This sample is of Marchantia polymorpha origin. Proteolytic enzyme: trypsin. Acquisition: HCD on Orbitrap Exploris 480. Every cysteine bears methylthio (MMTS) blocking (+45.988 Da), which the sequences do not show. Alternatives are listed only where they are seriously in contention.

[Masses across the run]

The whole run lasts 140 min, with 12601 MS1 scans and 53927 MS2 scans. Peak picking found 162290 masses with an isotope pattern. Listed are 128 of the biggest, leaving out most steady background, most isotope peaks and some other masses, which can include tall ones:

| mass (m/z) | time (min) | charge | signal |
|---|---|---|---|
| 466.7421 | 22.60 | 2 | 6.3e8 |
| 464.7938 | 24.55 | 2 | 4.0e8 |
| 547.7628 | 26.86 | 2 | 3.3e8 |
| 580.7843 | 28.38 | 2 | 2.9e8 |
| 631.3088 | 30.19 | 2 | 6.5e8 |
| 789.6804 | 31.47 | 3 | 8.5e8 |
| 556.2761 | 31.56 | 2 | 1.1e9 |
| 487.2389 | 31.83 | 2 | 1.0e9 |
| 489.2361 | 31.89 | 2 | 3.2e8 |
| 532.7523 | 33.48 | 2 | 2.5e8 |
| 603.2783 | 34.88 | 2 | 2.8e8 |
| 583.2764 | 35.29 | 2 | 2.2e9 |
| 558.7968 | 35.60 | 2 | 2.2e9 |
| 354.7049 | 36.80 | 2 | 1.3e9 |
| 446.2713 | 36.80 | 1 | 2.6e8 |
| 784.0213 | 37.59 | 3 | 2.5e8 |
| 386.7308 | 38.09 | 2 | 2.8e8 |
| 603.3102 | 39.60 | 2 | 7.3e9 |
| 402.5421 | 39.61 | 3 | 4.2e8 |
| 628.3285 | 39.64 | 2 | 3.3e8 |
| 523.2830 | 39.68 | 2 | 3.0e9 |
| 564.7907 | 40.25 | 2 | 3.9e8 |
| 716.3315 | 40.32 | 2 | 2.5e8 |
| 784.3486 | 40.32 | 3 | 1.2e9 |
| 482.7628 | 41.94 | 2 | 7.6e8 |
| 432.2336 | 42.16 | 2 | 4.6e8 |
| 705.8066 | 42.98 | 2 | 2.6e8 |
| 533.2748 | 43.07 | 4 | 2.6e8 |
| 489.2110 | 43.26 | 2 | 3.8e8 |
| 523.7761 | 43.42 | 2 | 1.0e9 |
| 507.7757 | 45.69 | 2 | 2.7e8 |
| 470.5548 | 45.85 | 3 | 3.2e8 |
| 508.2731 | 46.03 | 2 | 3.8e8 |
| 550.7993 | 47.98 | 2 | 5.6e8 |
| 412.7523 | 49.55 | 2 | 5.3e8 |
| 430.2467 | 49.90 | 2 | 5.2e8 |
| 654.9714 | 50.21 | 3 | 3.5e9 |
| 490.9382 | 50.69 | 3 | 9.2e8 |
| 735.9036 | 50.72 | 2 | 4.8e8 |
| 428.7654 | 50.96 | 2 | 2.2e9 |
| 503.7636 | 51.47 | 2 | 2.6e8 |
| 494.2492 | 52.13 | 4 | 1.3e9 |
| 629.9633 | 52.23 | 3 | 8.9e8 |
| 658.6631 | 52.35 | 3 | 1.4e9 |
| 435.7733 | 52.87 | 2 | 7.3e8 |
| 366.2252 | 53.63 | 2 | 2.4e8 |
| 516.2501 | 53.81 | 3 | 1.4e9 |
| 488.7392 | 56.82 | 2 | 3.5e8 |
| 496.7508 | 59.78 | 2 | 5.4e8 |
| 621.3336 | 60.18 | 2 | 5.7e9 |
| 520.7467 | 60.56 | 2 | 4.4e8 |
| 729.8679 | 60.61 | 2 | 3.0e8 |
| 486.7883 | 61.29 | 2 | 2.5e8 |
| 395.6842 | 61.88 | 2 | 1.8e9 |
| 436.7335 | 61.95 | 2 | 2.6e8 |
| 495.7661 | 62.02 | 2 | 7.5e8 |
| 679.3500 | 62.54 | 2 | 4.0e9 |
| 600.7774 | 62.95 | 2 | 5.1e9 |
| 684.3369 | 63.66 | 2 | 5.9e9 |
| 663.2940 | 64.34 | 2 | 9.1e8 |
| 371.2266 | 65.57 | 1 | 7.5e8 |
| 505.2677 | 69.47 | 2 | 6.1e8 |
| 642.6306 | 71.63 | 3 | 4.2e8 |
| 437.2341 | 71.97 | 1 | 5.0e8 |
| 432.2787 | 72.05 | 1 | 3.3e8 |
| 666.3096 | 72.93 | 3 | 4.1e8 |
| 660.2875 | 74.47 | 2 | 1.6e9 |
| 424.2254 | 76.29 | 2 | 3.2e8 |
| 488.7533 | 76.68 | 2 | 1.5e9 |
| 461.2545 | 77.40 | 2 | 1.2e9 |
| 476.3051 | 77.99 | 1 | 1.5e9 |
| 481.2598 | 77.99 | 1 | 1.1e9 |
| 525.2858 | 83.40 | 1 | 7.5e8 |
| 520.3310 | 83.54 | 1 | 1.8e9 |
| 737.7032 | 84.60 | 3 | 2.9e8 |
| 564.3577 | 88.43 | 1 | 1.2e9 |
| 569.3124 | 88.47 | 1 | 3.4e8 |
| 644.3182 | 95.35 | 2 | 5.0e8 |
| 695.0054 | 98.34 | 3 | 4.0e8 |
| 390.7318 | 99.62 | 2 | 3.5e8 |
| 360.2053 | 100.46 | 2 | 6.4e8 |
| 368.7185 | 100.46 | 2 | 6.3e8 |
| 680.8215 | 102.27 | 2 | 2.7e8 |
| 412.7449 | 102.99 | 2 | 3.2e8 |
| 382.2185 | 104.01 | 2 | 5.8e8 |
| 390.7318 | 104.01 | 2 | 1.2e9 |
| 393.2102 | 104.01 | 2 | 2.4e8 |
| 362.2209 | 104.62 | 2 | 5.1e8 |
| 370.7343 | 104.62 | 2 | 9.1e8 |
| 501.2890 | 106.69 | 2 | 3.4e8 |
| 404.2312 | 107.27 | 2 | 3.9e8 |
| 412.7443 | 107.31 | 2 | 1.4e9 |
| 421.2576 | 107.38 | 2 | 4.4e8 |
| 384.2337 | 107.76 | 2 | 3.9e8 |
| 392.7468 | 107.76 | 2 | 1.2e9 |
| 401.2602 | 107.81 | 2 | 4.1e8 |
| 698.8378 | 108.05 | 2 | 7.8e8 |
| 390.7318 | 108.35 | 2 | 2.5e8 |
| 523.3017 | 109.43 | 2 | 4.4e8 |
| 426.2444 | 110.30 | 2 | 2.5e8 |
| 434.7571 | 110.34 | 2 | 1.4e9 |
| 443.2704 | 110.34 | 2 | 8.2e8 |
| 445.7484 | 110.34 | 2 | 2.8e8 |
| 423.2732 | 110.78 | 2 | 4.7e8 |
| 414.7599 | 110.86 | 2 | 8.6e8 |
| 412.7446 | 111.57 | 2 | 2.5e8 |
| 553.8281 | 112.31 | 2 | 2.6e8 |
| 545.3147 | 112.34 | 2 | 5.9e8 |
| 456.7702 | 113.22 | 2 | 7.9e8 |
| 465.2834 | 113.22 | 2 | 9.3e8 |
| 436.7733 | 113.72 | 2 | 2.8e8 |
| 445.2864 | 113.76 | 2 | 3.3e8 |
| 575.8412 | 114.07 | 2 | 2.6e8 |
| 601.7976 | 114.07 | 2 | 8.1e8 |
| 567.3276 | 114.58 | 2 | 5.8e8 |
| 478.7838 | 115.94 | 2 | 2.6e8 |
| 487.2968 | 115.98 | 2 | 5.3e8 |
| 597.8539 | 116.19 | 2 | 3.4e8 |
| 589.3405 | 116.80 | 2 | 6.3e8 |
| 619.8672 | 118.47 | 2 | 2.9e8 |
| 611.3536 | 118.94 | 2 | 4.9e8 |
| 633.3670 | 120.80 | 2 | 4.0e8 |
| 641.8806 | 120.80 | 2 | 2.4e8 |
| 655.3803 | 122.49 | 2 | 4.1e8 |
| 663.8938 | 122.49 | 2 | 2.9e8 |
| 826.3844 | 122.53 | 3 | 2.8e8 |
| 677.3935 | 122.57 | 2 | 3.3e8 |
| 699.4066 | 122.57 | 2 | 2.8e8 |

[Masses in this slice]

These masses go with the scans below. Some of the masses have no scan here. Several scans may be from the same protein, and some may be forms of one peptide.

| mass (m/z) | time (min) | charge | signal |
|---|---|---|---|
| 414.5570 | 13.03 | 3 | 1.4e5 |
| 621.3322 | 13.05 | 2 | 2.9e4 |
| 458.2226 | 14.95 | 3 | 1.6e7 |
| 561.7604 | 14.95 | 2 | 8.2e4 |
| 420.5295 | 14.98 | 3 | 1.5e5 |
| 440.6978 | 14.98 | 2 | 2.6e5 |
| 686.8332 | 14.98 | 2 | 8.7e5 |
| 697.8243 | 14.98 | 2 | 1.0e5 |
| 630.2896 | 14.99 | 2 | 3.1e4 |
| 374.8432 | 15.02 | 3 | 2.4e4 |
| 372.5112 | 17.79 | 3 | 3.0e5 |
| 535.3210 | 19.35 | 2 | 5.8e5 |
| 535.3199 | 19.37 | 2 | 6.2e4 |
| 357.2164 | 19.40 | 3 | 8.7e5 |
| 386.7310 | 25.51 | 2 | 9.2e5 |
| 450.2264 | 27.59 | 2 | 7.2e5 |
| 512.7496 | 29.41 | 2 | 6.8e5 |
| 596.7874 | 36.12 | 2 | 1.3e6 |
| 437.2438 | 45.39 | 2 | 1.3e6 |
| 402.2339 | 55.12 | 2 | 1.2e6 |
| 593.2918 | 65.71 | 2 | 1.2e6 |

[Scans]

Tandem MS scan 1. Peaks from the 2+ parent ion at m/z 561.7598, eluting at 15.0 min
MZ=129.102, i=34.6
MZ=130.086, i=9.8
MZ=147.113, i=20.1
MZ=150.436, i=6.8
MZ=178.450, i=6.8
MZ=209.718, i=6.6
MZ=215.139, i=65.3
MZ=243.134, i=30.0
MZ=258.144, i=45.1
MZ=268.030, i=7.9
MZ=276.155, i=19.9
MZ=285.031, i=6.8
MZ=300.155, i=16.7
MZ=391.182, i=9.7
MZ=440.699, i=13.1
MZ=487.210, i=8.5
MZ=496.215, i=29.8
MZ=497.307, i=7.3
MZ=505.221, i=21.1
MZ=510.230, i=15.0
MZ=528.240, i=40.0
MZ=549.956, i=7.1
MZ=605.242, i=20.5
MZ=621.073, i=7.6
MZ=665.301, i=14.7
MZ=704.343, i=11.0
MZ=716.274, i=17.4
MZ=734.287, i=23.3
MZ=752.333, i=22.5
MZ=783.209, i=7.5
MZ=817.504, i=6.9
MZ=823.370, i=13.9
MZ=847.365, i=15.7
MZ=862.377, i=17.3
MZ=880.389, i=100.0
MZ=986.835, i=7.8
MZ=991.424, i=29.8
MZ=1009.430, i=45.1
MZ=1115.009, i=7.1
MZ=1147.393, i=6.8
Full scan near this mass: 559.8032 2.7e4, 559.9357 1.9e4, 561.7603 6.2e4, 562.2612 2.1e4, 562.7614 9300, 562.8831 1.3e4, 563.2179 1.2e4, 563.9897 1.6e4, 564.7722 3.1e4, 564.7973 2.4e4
Suggested sequence: IEGASHHDEK (confident, 99%)
Fragment ions: 129.102 is y1-18, 130.086 is y1-17, 147.113 is y1, 215.139 is a2, 243.134 is b2, 258.144 is y2-18, 276.155 is y2, 300.155 is b3, 391.182 is y3, 440.699 is y8^2, 496.215 is y9-18^2, 505.221 is y9^2, 510.230 is y4-18, 528.240 is y4, 665.301 is y5, 752.333 is y6, 823.370 is y7, 847.365 is b8, 862.377 is y8-18, 880.389 is y8, 991.424 is y9-18, 1009.430 is y9

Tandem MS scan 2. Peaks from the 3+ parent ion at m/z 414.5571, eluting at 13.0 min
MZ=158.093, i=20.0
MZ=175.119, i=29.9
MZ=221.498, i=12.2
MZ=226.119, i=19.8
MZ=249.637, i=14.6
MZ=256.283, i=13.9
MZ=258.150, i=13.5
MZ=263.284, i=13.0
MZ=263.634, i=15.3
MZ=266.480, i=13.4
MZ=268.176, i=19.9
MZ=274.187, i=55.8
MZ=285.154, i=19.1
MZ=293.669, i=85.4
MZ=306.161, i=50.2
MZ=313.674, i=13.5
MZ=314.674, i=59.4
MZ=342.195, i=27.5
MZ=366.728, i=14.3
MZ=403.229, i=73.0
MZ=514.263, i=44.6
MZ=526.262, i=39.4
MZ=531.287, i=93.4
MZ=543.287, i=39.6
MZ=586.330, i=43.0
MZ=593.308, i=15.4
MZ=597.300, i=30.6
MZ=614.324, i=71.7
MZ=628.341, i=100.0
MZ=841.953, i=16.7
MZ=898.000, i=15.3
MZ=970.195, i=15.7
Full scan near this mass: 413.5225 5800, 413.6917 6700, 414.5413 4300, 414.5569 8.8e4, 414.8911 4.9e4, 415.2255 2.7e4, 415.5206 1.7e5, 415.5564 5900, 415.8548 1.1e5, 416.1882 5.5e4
Suggested sequence: KREEAPQEVR (confident, 99%)
Fragment ions: 158.093 is y1-17, 175.119 is y1, 226.119 is int. PQ, 263.634 is b4-17^2, 268.176 is b2-17, 274.187 is y2, 306.161 is y5-17^2, 314.674 is y5^2, 403.229 is y3, 514.263 is y4-17, 526.262 is b4-17, 531.287 is y4, 543.287 is b4, 586.330 is a5, 597.300 is b5-17, 614.324 is b5, 628.341 is y5

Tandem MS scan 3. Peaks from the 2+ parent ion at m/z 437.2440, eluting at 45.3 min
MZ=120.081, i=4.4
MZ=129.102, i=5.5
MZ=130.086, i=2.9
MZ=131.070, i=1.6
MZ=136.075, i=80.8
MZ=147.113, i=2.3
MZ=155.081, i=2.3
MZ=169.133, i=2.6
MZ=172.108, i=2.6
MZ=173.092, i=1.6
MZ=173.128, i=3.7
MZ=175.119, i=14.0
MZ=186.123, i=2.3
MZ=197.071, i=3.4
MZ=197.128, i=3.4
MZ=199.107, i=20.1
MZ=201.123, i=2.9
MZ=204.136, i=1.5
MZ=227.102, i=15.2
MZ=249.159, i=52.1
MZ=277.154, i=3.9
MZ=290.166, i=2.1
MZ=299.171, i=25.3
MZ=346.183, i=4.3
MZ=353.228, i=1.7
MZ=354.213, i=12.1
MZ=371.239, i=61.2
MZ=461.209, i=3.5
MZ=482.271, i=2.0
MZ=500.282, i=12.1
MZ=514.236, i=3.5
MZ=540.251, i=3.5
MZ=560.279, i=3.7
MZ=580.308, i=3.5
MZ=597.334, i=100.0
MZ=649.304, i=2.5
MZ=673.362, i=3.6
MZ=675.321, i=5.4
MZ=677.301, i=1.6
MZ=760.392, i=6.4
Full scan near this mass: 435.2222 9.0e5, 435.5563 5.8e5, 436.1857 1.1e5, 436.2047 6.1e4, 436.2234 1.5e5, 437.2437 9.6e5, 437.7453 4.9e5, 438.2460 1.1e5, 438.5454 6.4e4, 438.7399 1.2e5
Suggested sequence: YIPEPVR (fairly confident, 95%)
Fragment ions: 136.075 is Y immonium, 169.133 is int. PV-28, 175.119 is y1, 197.128 is int. PV, 199.107 is int. PE-28, 227.102 is int. PE, 249.159 is a2, 277.154 is b2, 290.166 is y5-18^2, 299.171 is y5^2, 353.228 is y3-18, 354.213 is y3-17, 371.239 is y3, 482.271 is y4-18, 500.282 is y4, 580.308 is y5-17, 597.334 is y5

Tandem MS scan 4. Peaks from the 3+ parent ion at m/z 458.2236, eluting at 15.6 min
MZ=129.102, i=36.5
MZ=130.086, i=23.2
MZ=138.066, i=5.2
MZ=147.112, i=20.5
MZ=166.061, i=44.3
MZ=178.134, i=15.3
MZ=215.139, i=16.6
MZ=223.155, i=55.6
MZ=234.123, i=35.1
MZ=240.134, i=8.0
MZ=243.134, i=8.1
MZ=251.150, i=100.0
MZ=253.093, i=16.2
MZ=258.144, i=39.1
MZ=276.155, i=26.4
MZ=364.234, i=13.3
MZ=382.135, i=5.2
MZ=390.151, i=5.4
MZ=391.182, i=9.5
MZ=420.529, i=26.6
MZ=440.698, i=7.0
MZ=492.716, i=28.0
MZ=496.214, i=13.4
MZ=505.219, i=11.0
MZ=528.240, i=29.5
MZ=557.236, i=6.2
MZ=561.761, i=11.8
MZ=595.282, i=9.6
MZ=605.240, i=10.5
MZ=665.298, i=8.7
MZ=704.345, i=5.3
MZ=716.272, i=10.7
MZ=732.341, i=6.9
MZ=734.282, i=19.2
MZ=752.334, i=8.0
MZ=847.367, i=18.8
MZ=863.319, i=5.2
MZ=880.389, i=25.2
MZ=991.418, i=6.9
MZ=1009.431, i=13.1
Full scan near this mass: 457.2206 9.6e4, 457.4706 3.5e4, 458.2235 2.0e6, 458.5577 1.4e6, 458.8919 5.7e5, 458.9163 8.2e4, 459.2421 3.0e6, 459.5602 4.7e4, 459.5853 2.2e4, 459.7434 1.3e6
Against scan 1, the neutral mass is about 250.14 Da heavier. The two peak together, so the shorter may have broken off the longer in the ion source. Shared peaks include that scan's y3, y4, y5, y6, y8, y8^2, y9 and y9^2.
Suggested sequence: LHIEGASHHDEK (confident, 99%)
Fragment ions: 129.102 is y1-18, 130.086 is y1-17, 147.112 is y1, 215.139 is int. IE-28, 223.155 is a2, 243.134 is int. IE, 251.150 is b2, 253.093 is int. HD, 258.144 is y2-18, 276.155 is y2, 364.234 is b3, 382.135 is int. HDE, 390.151 is int. HHD, 391.182 is y3, 420.529 is y11^3, 440.698 is y8^2, 496.214 is y9-18^2, 505.219 is y9^2, 528.240 is y4, 561.761 is y10^2, 665.298 is y5, 752.334 is y6, 880.389 is y8, 991.418 is y9-18, 1009.431 is y9

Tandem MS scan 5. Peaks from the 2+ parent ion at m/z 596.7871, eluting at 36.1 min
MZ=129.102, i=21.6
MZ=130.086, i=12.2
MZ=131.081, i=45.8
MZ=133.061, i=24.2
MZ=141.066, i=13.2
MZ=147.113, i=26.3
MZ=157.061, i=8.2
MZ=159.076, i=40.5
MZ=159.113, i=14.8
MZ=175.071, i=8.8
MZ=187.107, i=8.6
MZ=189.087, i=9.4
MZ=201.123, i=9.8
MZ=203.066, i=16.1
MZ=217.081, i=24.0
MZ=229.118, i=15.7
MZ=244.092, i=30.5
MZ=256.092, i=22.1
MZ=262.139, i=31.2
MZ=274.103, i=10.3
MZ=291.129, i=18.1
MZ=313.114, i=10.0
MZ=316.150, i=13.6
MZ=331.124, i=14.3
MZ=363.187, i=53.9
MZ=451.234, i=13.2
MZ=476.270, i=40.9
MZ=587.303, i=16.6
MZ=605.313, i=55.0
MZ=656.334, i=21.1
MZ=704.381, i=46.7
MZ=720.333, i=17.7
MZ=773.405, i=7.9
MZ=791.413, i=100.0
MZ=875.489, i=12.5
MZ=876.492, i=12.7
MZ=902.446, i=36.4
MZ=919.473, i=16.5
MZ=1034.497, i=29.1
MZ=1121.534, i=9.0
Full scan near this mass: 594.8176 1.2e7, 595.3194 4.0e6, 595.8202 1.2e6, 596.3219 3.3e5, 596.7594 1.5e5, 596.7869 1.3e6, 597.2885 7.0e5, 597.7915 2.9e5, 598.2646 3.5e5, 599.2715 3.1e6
Suggested sequence: ASDQSVELTDK (confident, 99%)
Fragment ions: 129.102 is y1-18, 130.086 is y1-17, 131.081 is a2, 141.066 is b2-18, 147.113 is y1, 159.076 is b2, 159.113 is int. SV-28, 175.071 is int. SD-28, 187.107 is int. SV, 189.087 is int. TD-28, 201.123 is int. VE-28, 203.066 is int. SD, 217.081 is int. TD, 229.118 is int. VE, 244.092 is int. DQ, 256.092 is b3-18, 262.139 is y2, 274.103 is b3, 313.114 is int. SDQ-18, 316.150 is int. SVE, 331.124 is int. SDQ, 363.187 is y3, 451.234 is y8-18^2, 476.270 is y4, 587.303 is y5-18, 605.313 is y5, 704.381 is y6, 773.405 is y7-18, 791.413 is y7, 902.446 is y8-17, 919.473 is y8, 1034.497 is y9, 1121.534 is y10

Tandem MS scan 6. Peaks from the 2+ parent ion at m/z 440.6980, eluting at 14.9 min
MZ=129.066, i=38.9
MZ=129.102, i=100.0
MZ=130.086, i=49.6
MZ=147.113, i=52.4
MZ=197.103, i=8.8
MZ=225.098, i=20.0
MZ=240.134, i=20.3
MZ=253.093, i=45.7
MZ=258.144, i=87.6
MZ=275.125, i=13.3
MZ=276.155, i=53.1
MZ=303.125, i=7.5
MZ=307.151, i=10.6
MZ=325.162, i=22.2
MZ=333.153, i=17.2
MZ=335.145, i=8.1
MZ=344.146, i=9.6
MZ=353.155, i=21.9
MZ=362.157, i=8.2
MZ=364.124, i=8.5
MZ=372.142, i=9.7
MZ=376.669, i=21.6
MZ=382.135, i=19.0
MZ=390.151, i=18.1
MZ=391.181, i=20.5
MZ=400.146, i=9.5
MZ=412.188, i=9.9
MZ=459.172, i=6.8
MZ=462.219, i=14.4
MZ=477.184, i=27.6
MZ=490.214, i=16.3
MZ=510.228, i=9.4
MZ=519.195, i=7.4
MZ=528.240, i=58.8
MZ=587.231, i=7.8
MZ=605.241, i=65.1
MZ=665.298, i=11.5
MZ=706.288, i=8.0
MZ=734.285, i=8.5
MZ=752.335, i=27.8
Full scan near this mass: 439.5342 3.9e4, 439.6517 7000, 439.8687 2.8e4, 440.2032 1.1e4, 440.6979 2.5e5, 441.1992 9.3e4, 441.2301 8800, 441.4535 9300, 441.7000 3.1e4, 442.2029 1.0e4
Relative to scan 1, this peptide measures about 242.12 Da lighter. The two peak together, so the shorter may have broken off the longer in the ion source. Shared peaks include scan 1's y1, y2, y3, y4, y5 and y6. Shifted by that mass: that scan's b8 to 605.241 (b6 here).
Suggested sequence: GASHHDEK (confident, 99%)
Fragment ions: 129.066 is b2, 129.102 is y1-18, 130.086 is y1-17, 147.113 is y1, 197.103 is int. SH-28, 225.098 is int. SH, 253.093 is int. HD, 258.144 is y2-18, 275.125 is int. HH, 276.155 is y2, 303.125 is b6^2, 325.162 is a4, 333.153 is y5^2, 335.145 is b4-18, 344.146 is int. SHH-18, 353.155 is b4, 362.157 is int. SHH, 364.124 is int. HDE-18, 376.669 is y6^2, 382.135 is int. HDE, 390.151 is int. HHD, 391.181 is y3, 412.188 is y7^2, 462.219 is a5, 477.184 is int. SHHD, 490.214 is b5, 510.228 is y4-18, 519.195 is int. HHDE, 528.240 is y4, 587.231 is b6-18, 605.241 is b6, 665.298 is y5, 706.288 is a7, 734.285 is b7, 752.335 is y6

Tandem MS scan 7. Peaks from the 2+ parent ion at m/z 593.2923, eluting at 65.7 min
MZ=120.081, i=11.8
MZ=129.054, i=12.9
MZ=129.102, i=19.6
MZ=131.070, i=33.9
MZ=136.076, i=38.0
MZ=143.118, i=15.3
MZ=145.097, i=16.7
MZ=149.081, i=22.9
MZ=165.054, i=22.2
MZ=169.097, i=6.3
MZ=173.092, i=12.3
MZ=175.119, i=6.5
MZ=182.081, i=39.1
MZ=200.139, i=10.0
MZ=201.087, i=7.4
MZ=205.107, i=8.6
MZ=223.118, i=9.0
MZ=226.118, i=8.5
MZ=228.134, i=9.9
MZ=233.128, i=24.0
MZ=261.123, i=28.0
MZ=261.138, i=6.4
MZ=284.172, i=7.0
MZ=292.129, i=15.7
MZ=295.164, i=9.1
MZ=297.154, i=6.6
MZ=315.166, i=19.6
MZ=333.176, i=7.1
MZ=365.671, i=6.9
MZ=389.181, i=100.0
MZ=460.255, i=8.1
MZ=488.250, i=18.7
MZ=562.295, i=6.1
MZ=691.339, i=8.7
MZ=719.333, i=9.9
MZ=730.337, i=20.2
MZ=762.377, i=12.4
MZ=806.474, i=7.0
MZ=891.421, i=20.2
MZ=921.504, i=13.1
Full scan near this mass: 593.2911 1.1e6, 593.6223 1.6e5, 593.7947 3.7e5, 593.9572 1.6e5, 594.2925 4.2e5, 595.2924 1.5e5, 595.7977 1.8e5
Suggested sequence: TANKFEAEIY (confident, 99%)
Fragment ions: 120.081 is F immonium, 136.076 is Y immonium, 145.097 is a2, 173.092 is b2, 182.081 is y1, 295.164 is y2, 562.295 is b5, 691.339 is b6, 762.377 is b7, 891.421 is b8

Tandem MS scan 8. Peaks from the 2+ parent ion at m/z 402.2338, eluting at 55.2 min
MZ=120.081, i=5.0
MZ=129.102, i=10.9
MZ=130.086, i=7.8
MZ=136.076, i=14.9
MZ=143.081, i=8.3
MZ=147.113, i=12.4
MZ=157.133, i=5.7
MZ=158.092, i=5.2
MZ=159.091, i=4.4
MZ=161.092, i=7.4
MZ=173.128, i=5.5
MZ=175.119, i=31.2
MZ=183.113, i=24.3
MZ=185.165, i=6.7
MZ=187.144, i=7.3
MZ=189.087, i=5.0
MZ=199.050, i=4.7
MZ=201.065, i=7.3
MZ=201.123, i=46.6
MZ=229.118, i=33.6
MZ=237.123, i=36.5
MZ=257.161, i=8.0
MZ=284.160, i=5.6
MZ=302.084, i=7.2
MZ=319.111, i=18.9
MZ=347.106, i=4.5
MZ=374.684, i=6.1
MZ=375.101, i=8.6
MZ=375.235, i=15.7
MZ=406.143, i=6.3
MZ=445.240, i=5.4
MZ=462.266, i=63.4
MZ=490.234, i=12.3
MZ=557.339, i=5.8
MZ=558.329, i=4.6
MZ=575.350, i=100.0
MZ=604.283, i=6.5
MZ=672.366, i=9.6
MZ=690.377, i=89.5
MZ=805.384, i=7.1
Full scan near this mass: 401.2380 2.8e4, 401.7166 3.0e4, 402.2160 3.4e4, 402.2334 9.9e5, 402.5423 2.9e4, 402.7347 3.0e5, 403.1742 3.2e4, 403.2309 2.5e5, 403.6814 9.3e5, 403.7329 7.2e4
Suggested sequence: LDLSTVR (fairly confident, 85%) / IDISISR (doubtful, 5%)
The fragments do not clearly separate these candidates.
Fragment ions (top candidate): 158.092 is y1-17, 161.092 is int. ST-28, 175.119 is y1, 189.087 is int. ST, 201.123 is a2, 229.118 is b2, 257.161 is y2-17, 375.235 is y3, 445.240 is y4-17, 462.266 is y4, 557.339 is y5-18, 558.329 is y5-17, 575.350 is y5, 672.366 is y6-18, 690.377 is y6

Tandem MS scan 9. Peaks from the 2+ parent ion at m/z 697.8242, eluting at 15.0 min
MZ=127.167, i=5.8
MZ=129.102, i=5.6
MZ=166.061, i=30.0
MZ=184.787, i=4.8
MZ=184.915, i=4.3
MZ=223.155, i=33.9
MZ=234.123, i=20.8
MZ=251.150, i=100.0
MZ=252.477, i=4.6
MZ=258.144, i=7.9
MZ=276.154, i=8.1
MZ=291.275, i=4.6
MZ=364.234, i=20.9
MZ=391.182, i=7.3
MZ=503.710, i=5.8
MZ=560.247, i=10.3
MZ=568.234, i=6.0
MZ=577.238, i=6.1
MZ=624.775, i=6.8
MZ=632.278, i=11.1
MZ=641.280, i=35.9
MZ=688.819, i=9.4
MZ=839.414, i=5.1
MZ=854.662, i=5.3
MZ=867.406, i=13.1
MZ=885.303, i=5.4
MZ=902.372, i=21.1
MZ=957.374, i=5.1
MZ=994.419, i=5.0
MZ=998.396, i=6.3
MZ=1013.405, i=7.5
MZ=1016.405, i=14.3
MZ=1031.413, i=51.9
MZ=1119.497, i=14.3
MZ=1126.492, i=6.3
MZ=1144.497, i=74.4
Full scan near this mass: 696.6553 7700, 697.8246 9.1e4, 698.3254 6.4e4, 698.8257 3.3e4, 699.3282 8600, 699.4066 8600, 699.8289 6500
Relative to scan 4, this peptide measures about 21.98 Da heavier. Shared peaks include that scan's b2, b3, y2 and y3. Shifted by that mass: scan 4's y9 to 1031.413.
Suggested sequence: LHIEGASHHDEK with a sodium ion in place of a proton (+21.982 Da) (unlocalised) (fairly confident, 90%)
Fragment ions: 129.102 is y1-18, 223.155 is a2, 251.150 is b2, 258.144 is y2-18, 276.154 is y2, 364.234 is b3, 391.182 is y3, 560.247 is b10^2, 624.775 is b11^2, 632.278 is y11-18^2, 641.280 is y11^2, 688.819 is p-18^2, 839.414 is a8, 867.406 is b8, 1013.405 is y9-18, 1031.413 is y9, 1119.497 is b10, 1126.492 is y10-18, 1144.497 is y10

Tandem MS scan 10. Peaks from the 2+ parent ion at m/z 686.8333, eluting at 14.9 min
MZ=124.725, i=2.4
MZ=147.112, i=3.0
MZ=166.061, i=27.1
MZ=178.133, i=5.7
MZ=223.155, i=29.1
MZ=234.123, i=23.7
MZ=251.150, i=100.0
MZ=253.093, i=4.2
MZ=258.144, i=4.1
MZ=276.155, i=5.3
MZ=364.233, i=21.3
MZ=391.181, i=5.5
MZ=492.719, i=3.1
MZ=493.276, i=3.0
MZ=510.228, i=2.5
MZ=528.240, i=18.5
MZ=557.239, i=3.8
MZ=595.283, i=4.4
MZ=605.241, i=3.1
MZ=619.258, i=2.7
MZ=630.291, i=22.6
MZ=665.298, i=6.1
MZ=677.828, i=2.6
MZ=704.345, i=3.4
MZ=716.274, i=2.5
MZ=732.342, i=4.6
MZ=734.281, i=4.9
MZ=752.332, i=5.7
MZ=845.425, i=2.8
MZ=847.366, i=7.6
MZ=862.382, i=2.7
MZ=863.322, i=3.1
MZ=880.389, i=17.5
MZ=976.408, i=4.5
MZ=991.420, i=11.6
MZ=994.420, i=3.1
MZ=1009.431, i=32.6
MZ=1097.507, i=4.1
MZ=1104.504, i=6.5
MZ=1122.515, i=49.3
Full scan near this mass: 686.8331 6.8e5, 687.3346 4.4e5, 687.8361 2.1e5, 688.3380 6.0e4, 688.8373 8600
Same neutral mass as scan 4, in a different charge state. Shared peaks include scan 4's y1, y2, y3, y4, y5, y6, y8 and y9.
Suggested sequence: LHIEGASHHDEK (confident, 99%)
Fragment ions: 147.112 is y1, 223.155 is a2, 251.150 is b2, 253.093 is int. HD, 258.144 is y2-18, 276.155 is y2, 364.233 is b3, 391.181 is y3, 493.276 is b4, 510.228 is y4-18, 528.240 is y4, 630.291 is y11^2, 665.298 is y5, 677.828 is p-18^2, 752.332 is y6, 845.425 is b8, 862.382 is y8-18, 880.389 is y8, 991.420 is y9-18, 1009.431 is y9, 1097.507 is b10, 1104.504 is y10-18, 1122.515 is y10

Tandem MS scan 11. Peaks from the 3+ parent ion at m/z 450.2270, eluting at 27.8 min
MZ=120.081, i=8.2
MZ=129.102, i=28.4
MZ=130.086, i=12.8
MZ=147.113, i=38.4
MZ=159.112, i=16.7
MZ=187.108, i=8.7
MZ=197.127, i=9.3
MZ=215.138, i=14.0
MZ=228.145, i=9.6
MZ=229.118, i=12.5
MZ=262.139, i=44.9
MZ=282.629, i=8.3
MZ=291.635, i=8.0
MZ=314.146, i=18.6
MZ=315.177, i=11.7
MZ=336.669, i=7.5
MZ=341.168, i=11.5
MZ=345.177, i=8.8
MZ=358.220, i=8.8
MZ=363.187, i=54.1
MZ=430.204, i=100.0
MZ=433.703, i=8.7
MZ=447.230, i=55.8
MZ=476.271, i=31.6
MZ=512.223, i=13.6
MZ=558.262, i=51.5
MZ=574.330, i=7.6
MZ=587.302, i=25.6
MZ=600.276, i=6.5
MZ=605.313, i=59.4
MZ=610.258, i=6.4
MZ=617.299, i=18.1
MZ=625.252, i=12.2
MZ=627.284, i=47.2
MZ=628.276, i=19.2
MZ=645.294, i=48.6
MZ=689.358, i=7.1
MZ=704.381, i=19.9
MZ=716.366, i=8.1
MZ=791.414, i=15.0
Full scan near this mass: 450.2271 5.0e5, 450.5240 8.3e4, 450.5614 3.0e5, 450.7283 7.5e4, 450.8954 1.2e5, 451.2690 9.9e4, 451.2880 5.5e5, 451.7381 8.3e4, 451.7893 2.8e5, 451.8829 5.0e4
Compared with scan 5, the neutral mass is about 156.10 Da heavier. Recurring here: scan 5's y1, y2, y3, y4, y5, y6 and y7. Moved by the same mass: that scan's b2 to 315.177 (b3 here), b3 to 430.204 (b4 here).
Suggested sequence: RASDQSVELTDK (confident, 99%)
Fragment ions: 129.102 is y1-18, 130.086 is y1-17, 147.113 is y1, 159.112 is int. SV-28, 187.108 is int. SV, 197.127 is int. LT-18, 215.138 is int. LT, 228.145 is b2, 229.118 is int. VE, 262.139 is y2, 314.146 is b6-18^2, 315.177 is b3, 345.177 is y3-18, 363.187 is y3, 430.204 is b4, 476.271 is y4, 558.262 is b5, 587.302 is y5-18, 605.313 is y5, 617.299 is a6, 627.284 is b6-18, 645.294 is b6, 704.381 is y6, 791.414 is y7

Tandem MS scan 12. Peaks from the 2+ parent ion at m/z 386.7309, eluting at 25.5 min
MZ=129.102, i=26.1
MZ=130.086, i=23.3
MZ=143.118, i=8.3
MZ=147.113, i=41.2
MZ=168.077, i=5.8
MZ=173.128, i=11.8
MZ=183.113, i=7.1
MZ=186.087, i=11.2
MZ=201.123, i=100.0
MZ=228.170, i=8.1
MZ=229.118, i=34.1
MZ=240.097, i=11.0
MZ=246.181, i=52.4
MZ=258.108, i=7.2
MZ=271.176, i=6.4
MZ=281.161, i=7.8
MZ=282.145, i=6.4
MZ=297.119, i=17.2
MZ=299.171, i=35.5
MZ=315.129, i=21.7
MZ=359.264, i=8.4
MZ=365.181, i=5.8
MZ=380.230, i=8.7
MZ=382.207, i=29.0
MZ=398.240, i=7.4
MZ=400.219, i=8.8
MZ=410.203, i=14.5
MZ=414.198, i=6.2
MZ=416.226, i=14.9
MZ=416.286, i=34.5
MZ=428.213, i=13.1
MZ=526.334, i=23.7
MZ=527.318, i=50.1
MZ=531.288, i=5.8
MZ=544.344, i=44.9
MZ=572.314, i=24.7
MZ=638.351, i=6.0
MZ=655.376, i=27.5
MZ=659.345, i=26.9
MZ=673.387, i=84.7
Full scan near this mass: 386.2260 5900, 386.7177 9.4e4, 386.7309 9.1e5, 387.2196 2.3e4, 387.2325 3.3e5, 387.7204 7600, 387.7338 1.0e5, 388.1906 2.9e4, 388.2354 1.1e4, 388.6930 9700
Suggested sequence: VEQGIVK (confident, 99%)
Fragment ions: 129.102 is y1-18, 130.086 is y1-17, 147.113 is y1, 186.087 is int. QG, 201.123 is a2, 228.170 is y2-18, 229.118 is b2, 240.097 is int. EQ-18, 246.181 is y2, 258.108 is int. EQ, 297.119 is int. EQG-18, 299.171 is int. QGI, 315.129 is int. EQG, 359.264 is y3, 398.240 is int. QGIV, 414.198 is b4, 416.286 is y4, 428.213 is int. EQGI, 527.318 is y5-17, 544.344 is y5, 655.376 is y6-18, 673.387 is y6

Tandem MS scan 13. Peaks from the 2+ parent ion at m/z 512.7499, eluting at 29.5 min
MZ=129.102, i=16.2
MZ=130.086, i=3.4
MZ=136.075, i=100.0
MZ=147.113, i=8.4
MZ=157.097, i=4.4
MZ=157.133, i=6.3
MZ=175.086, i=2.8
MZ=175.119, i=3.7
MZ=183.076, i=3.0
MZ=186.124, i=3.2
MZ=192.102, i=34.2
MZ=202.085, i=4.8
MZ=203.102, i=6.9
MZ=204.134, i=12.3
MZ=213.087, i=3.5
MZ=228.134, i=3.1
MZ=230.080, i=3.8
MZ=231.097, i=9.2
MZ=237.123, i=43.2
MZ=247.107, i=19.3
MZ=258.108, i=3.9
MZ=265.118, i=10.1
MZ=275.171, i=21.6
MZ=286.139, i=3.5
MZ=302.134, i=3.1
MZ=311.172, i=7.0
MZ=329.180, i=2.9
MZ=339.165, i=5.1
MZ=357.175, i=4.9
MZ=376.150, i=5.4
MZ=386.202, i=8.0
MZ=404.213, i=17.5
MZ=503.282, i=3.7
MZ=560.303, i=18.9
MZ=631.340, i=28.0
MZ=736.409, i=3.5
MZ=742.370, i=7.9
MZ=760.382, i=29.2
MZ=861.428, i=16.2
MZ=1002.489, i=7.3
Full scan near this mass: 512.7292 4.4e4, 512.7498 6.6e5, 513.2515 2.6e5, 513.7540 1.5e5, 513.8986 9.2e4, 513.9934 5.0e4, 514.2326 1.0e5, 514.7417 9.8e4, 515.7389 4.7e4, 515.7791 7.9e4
Suggested sequence: YTEAGVEAGK (confident, 99%)
Fragment ions: 129.102 is y1-18, 130.086 is y1-17, 136.075 is Y immonium, 147.113 is y1, 157.097 is int. GV, 186.124 is y2-18, 203.102 is int. TE-28, 204.134 is y2, 213.087 is int. TE-18, 228.134 is int. AGV, 231.097 is int. TE, 237.123 is a2, 247.107 is b2-18, 258.108 is int. EAG, 265.118 is b2, 275.171 is y3, 286.139 is int. GVE, 302.134 is int. TEA, 357.175 is int. EAGV, 376.150 is b3-18, 386.202 is y4-18, 404.213 is y4, 503.282 is y5, 560.303 is y6, 631.340 is y7, 742.370 is y8-18, 760.382 is y8, 861.428 is y9

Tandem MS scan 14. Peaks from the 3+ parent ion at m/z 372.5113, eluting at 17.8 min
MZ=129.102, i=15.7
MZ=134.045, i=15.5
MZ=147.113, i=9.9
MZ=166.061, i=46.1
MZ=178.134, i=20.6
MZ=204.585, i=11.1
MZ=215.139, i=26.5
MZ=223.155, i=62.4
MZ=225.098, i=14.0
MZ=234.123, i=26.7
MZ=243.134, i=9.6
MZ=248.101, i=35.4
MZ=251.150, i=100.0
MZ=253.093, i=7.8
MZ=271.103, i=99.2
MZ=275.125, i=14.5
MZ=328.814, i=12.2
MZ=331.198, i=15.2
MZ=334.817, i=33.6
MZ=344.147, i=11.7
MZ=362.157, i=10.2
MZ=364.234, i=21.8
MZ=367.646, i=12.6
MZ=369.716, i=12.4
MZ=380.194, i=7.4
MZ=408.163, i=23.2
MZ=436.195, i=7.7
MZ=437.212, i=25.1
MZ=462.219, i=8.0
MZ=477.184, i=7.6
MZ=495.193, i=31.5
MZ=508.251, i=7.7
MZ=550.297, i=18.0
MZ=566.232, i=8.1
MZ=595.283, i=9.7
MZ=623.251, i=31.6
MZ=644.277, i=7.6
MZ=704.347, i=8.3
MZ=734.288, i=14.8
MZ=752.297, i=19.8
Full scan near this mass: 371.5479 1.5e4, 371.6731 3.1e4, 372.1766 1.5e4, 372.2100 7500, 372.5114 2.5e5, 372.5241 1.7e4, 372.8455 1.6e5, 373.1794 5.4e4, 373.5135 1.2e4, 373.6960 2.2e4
Compared with scan 4, the neutral mass is about 257.14 Da lighter. The peaks in common include that scan's b2 and b3. Moved by the same mass: scan 4's y3 to 134.045 (y1 here), y4 to 271.103 (y2 here), y5 to 408.163 (y3 here), y6 to 495.193 (y4 here), y8 to 623.251 (y6 here).
Suggested sequence: LHIEGASHHD (confident, 99%)
Fragment ions: 134.045 is y1, 204.585 is y3^2, 215.139 is int. IE-28, 223.155 is a2, 225.098 is int. SH, 243.134 is int. IE, 248.101 is y4^2, 251.150 is b2, 253.093 is y2-18, 271.103 is y2, 275.125 is int. HH, 334.817 is y9^3, 344.147 is int. SHH-18, 362.157 is int. SHH, 364.234 is b3, 367.646 is y7-18^2, 380.194 is int. HIE, 408.163 is y3, 437.212 is int. HIEG, 477.184 is y4-18, 495.193 is y4, 550.297 is b5, 566.232 is y5, 623.251 is y6, 734.288 is y7-18, 752.297 is y7

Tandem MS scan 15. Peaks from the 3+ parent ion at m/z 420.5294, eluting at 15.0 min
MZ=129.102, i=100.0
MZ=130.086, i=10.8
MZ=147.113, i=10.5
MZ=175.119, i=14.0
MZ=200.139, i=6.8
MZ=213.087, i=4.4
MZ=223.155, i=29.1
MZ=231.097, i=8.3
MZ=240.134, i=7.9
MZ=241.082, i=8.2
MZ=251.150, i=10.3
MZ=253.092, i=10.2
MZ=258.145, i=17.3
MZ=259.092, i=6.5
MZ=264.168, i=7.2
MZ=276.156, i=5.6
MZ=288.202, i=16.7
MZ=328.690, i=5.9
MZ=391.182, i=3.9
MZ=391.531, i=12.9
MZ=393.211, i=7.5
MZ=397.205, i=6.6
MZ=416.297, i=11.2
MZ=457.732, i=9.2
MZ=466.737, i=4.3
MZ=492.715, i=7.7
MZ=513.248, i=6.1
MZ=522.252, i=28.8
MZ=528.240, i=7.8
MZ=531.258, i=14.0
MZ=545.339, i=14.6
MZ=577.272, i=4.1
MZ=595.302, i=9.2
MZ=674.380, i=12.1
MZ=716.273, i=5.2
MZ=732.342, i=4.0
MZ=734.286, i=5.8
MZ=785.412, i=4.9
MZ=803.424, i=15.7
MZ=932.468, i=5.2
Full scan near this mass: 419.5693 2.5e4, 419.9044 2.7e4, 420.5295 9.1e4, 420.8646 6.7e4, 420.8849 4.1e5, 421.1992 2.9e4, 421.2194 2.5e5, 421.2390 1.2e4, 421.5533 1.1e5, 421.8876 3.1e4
Against scan 4, this peptide measures about 113.08 Da lighter. The two peak together, so the shorter may have broken off the longer in the ion source. Recurring here: that scan's y1, y2, y3 and y4. Moved by the same mass: scan 4's b3 to 251.150 (b2 here).
Suggested sequence: HIEGASHHDEK (confident, 99%)
Fragment ions: 129.102 is y1-18, 130.086 is y1-17, 147.113 is y1, 223.155 is a2, 251.150 is b2, 258.145 is y2-18, 276.156 is y2, 391.182 is y3, 492.715 is b9^2, 528.240 is y4, 577.272 is b6-18, 732.342 is b7

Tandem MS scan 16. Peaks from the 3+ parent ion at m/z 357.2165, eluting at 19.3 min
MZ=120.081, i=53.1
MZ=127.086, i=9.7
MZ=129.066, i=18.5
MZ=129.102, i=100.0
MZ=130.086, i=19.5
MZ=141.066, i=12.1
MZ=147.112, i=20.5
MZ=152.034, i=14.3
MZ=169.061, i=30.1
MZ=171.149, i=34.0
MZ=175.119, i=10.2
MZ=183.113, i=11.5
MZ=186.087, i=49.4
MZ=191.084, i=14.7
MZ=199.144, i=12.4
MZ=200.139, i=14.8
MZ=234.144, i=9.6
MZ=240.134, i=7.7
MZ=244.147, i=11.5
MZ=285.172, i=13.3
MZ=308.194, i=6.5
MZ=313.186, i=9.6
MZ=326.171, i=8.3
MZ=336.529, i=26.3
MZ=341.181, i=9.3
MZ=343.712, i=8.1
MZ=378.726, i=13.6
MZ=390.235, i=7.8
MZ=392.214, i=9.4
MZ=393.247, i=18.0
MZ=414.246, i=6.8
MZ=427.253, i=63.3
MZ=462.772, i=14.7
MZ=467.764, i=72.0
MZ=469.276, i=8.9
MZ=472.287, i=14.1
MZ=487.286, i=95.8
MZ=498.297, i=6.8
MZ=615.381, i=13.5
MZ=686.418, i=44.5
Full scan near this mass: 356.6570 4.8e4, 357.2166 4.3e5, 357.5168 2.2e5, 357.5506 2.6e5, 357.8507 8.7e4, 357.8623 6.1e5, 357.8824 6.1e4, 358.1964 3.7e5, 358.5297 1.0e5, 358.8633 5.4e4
Suggested sequence: GQVVAKPGSVK (confident, 99%)
Fragment ions: 129.102 is y1-18, 130.086 is y1-17, 147.112 is y1, 169.061 is b2-17, 186.087 is b2, 244.147 is y5^2, 308.194 is y6^2, 341.181 is int. PGSV, 343.712 is y7^2, 390.235 is y4, 393.247 is y8^2, 469.276 is y5-18, 487.286 is y5, 498.297 is y10-17^2, 615.381 is y6, 686.418 is y7

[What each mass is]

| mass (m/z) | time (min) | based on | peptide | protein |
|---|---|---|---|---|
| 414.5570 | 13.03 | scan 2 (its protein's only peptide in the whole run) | KREEAPQEVR | Pre-mRNA-splicing factor SYF2 (A0A176WHW7) (rests on one peptide) |
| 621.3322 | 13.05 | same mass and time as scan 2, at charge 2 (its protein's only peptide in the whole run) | KREEAPQEVR | Pre-mRNA-splicing factor SYF2 (A0A176WHW7) (rests on one peptide) |
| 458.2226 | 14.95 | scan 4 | LHIEGASHHDEK | Uncharacterized protein (A0A176WKC5) |
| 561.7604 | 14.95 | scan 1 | IEGASHHDEK | Uncharacterized protein (A0A176WKC5) |
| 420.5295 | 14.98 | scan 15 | HIEGASHHDEK | Uncharacterized protein (A0A176WKC5) |
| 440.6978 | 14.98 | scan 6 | GASHHDEK | Uncharacterized protein (A0A176WKC5) |
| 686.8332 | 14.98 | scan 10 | LHIEGASHHDEK | Uncharacterized protein (A0A176WKC5) |
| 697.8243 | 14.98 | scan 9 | LHIEGASHHDEK with a sodium ion in place of a proton (+21.982 Da); the site is not settled | Uncharacterized protein (A0A176WKC5) |
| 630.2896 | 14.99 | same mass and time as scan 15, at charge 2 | HIEGASHHDEK | Uncharacterized protein (A0A176WKC5) |
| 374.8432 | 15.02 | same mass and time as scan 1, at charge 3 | IEGASHHDEK | Uncharacterized protein (A0A176WKC5) |
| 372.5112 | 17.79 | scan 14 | LHIEGASHHD | Uncharacterized protein (A0A176WKC5) |
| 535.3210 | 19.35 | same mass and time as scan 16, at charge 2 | GQVVAKPGSVK | Elongation factor Tu (A0AAF6AQ83) |
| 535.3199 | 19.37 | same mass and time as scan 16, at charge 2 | GQVVAKPGSVK | Elongation factor Tu (A0AAF6AQ83) |
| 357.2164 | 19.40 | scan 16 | GQVVAKPGSVK | Elongation factor Tu (A0AAF6AQ83) |
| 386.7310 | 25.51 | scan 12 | VEQGIVK | Elongation factor Tu (A0AAF6AQ83) |
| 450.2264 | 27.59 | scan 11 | RASDQSVELTDK | Mitochondrial Rho GTPase (A0A176VVL6) |
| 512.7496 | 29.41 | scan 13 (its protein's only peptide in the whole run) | YTEAGVEAGK | Uncharacterized protein (A0A176WFB2) (rests on one peptide) |
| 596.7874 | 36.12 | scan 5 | ASDQSVELTDK | Mitochondrial Rho GTPase (A0A176VVL6) |
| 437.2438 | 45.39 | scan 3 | YIPEPVR | Elongation factor Tu (A0AAF6AQ83) |
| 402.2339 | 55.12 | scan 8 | LDLSTVR | START domain-containing protein (A0A176WDW0) |
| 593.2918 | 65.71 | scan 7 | TANKFEAEIY | Elongation factor Tu (A0AAF6AQ83) |

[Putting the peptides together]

- Scans 1, 4, 6, 9, 10, 14 and 15: 5 peptides of Uncharacterized protein (AXG93_786s1030, A0A176WKC5). These scans cover residues 36-47 of its 148 residues.
- Scans 3, 7, 12 and 16: 4 peptides of Elongation factor Tu (Mp_1g14750, A0AAF6AQ83). These scans cover residues 258-264, 291-297 and 351-371 of its 455 residues.
- Scans 5 and 11: 2 peptides of Mitochondrial Rho GTPase (AXG93_4530s1130, A0A176VVL6). These scans cover residues 296-307 of its 637 residues.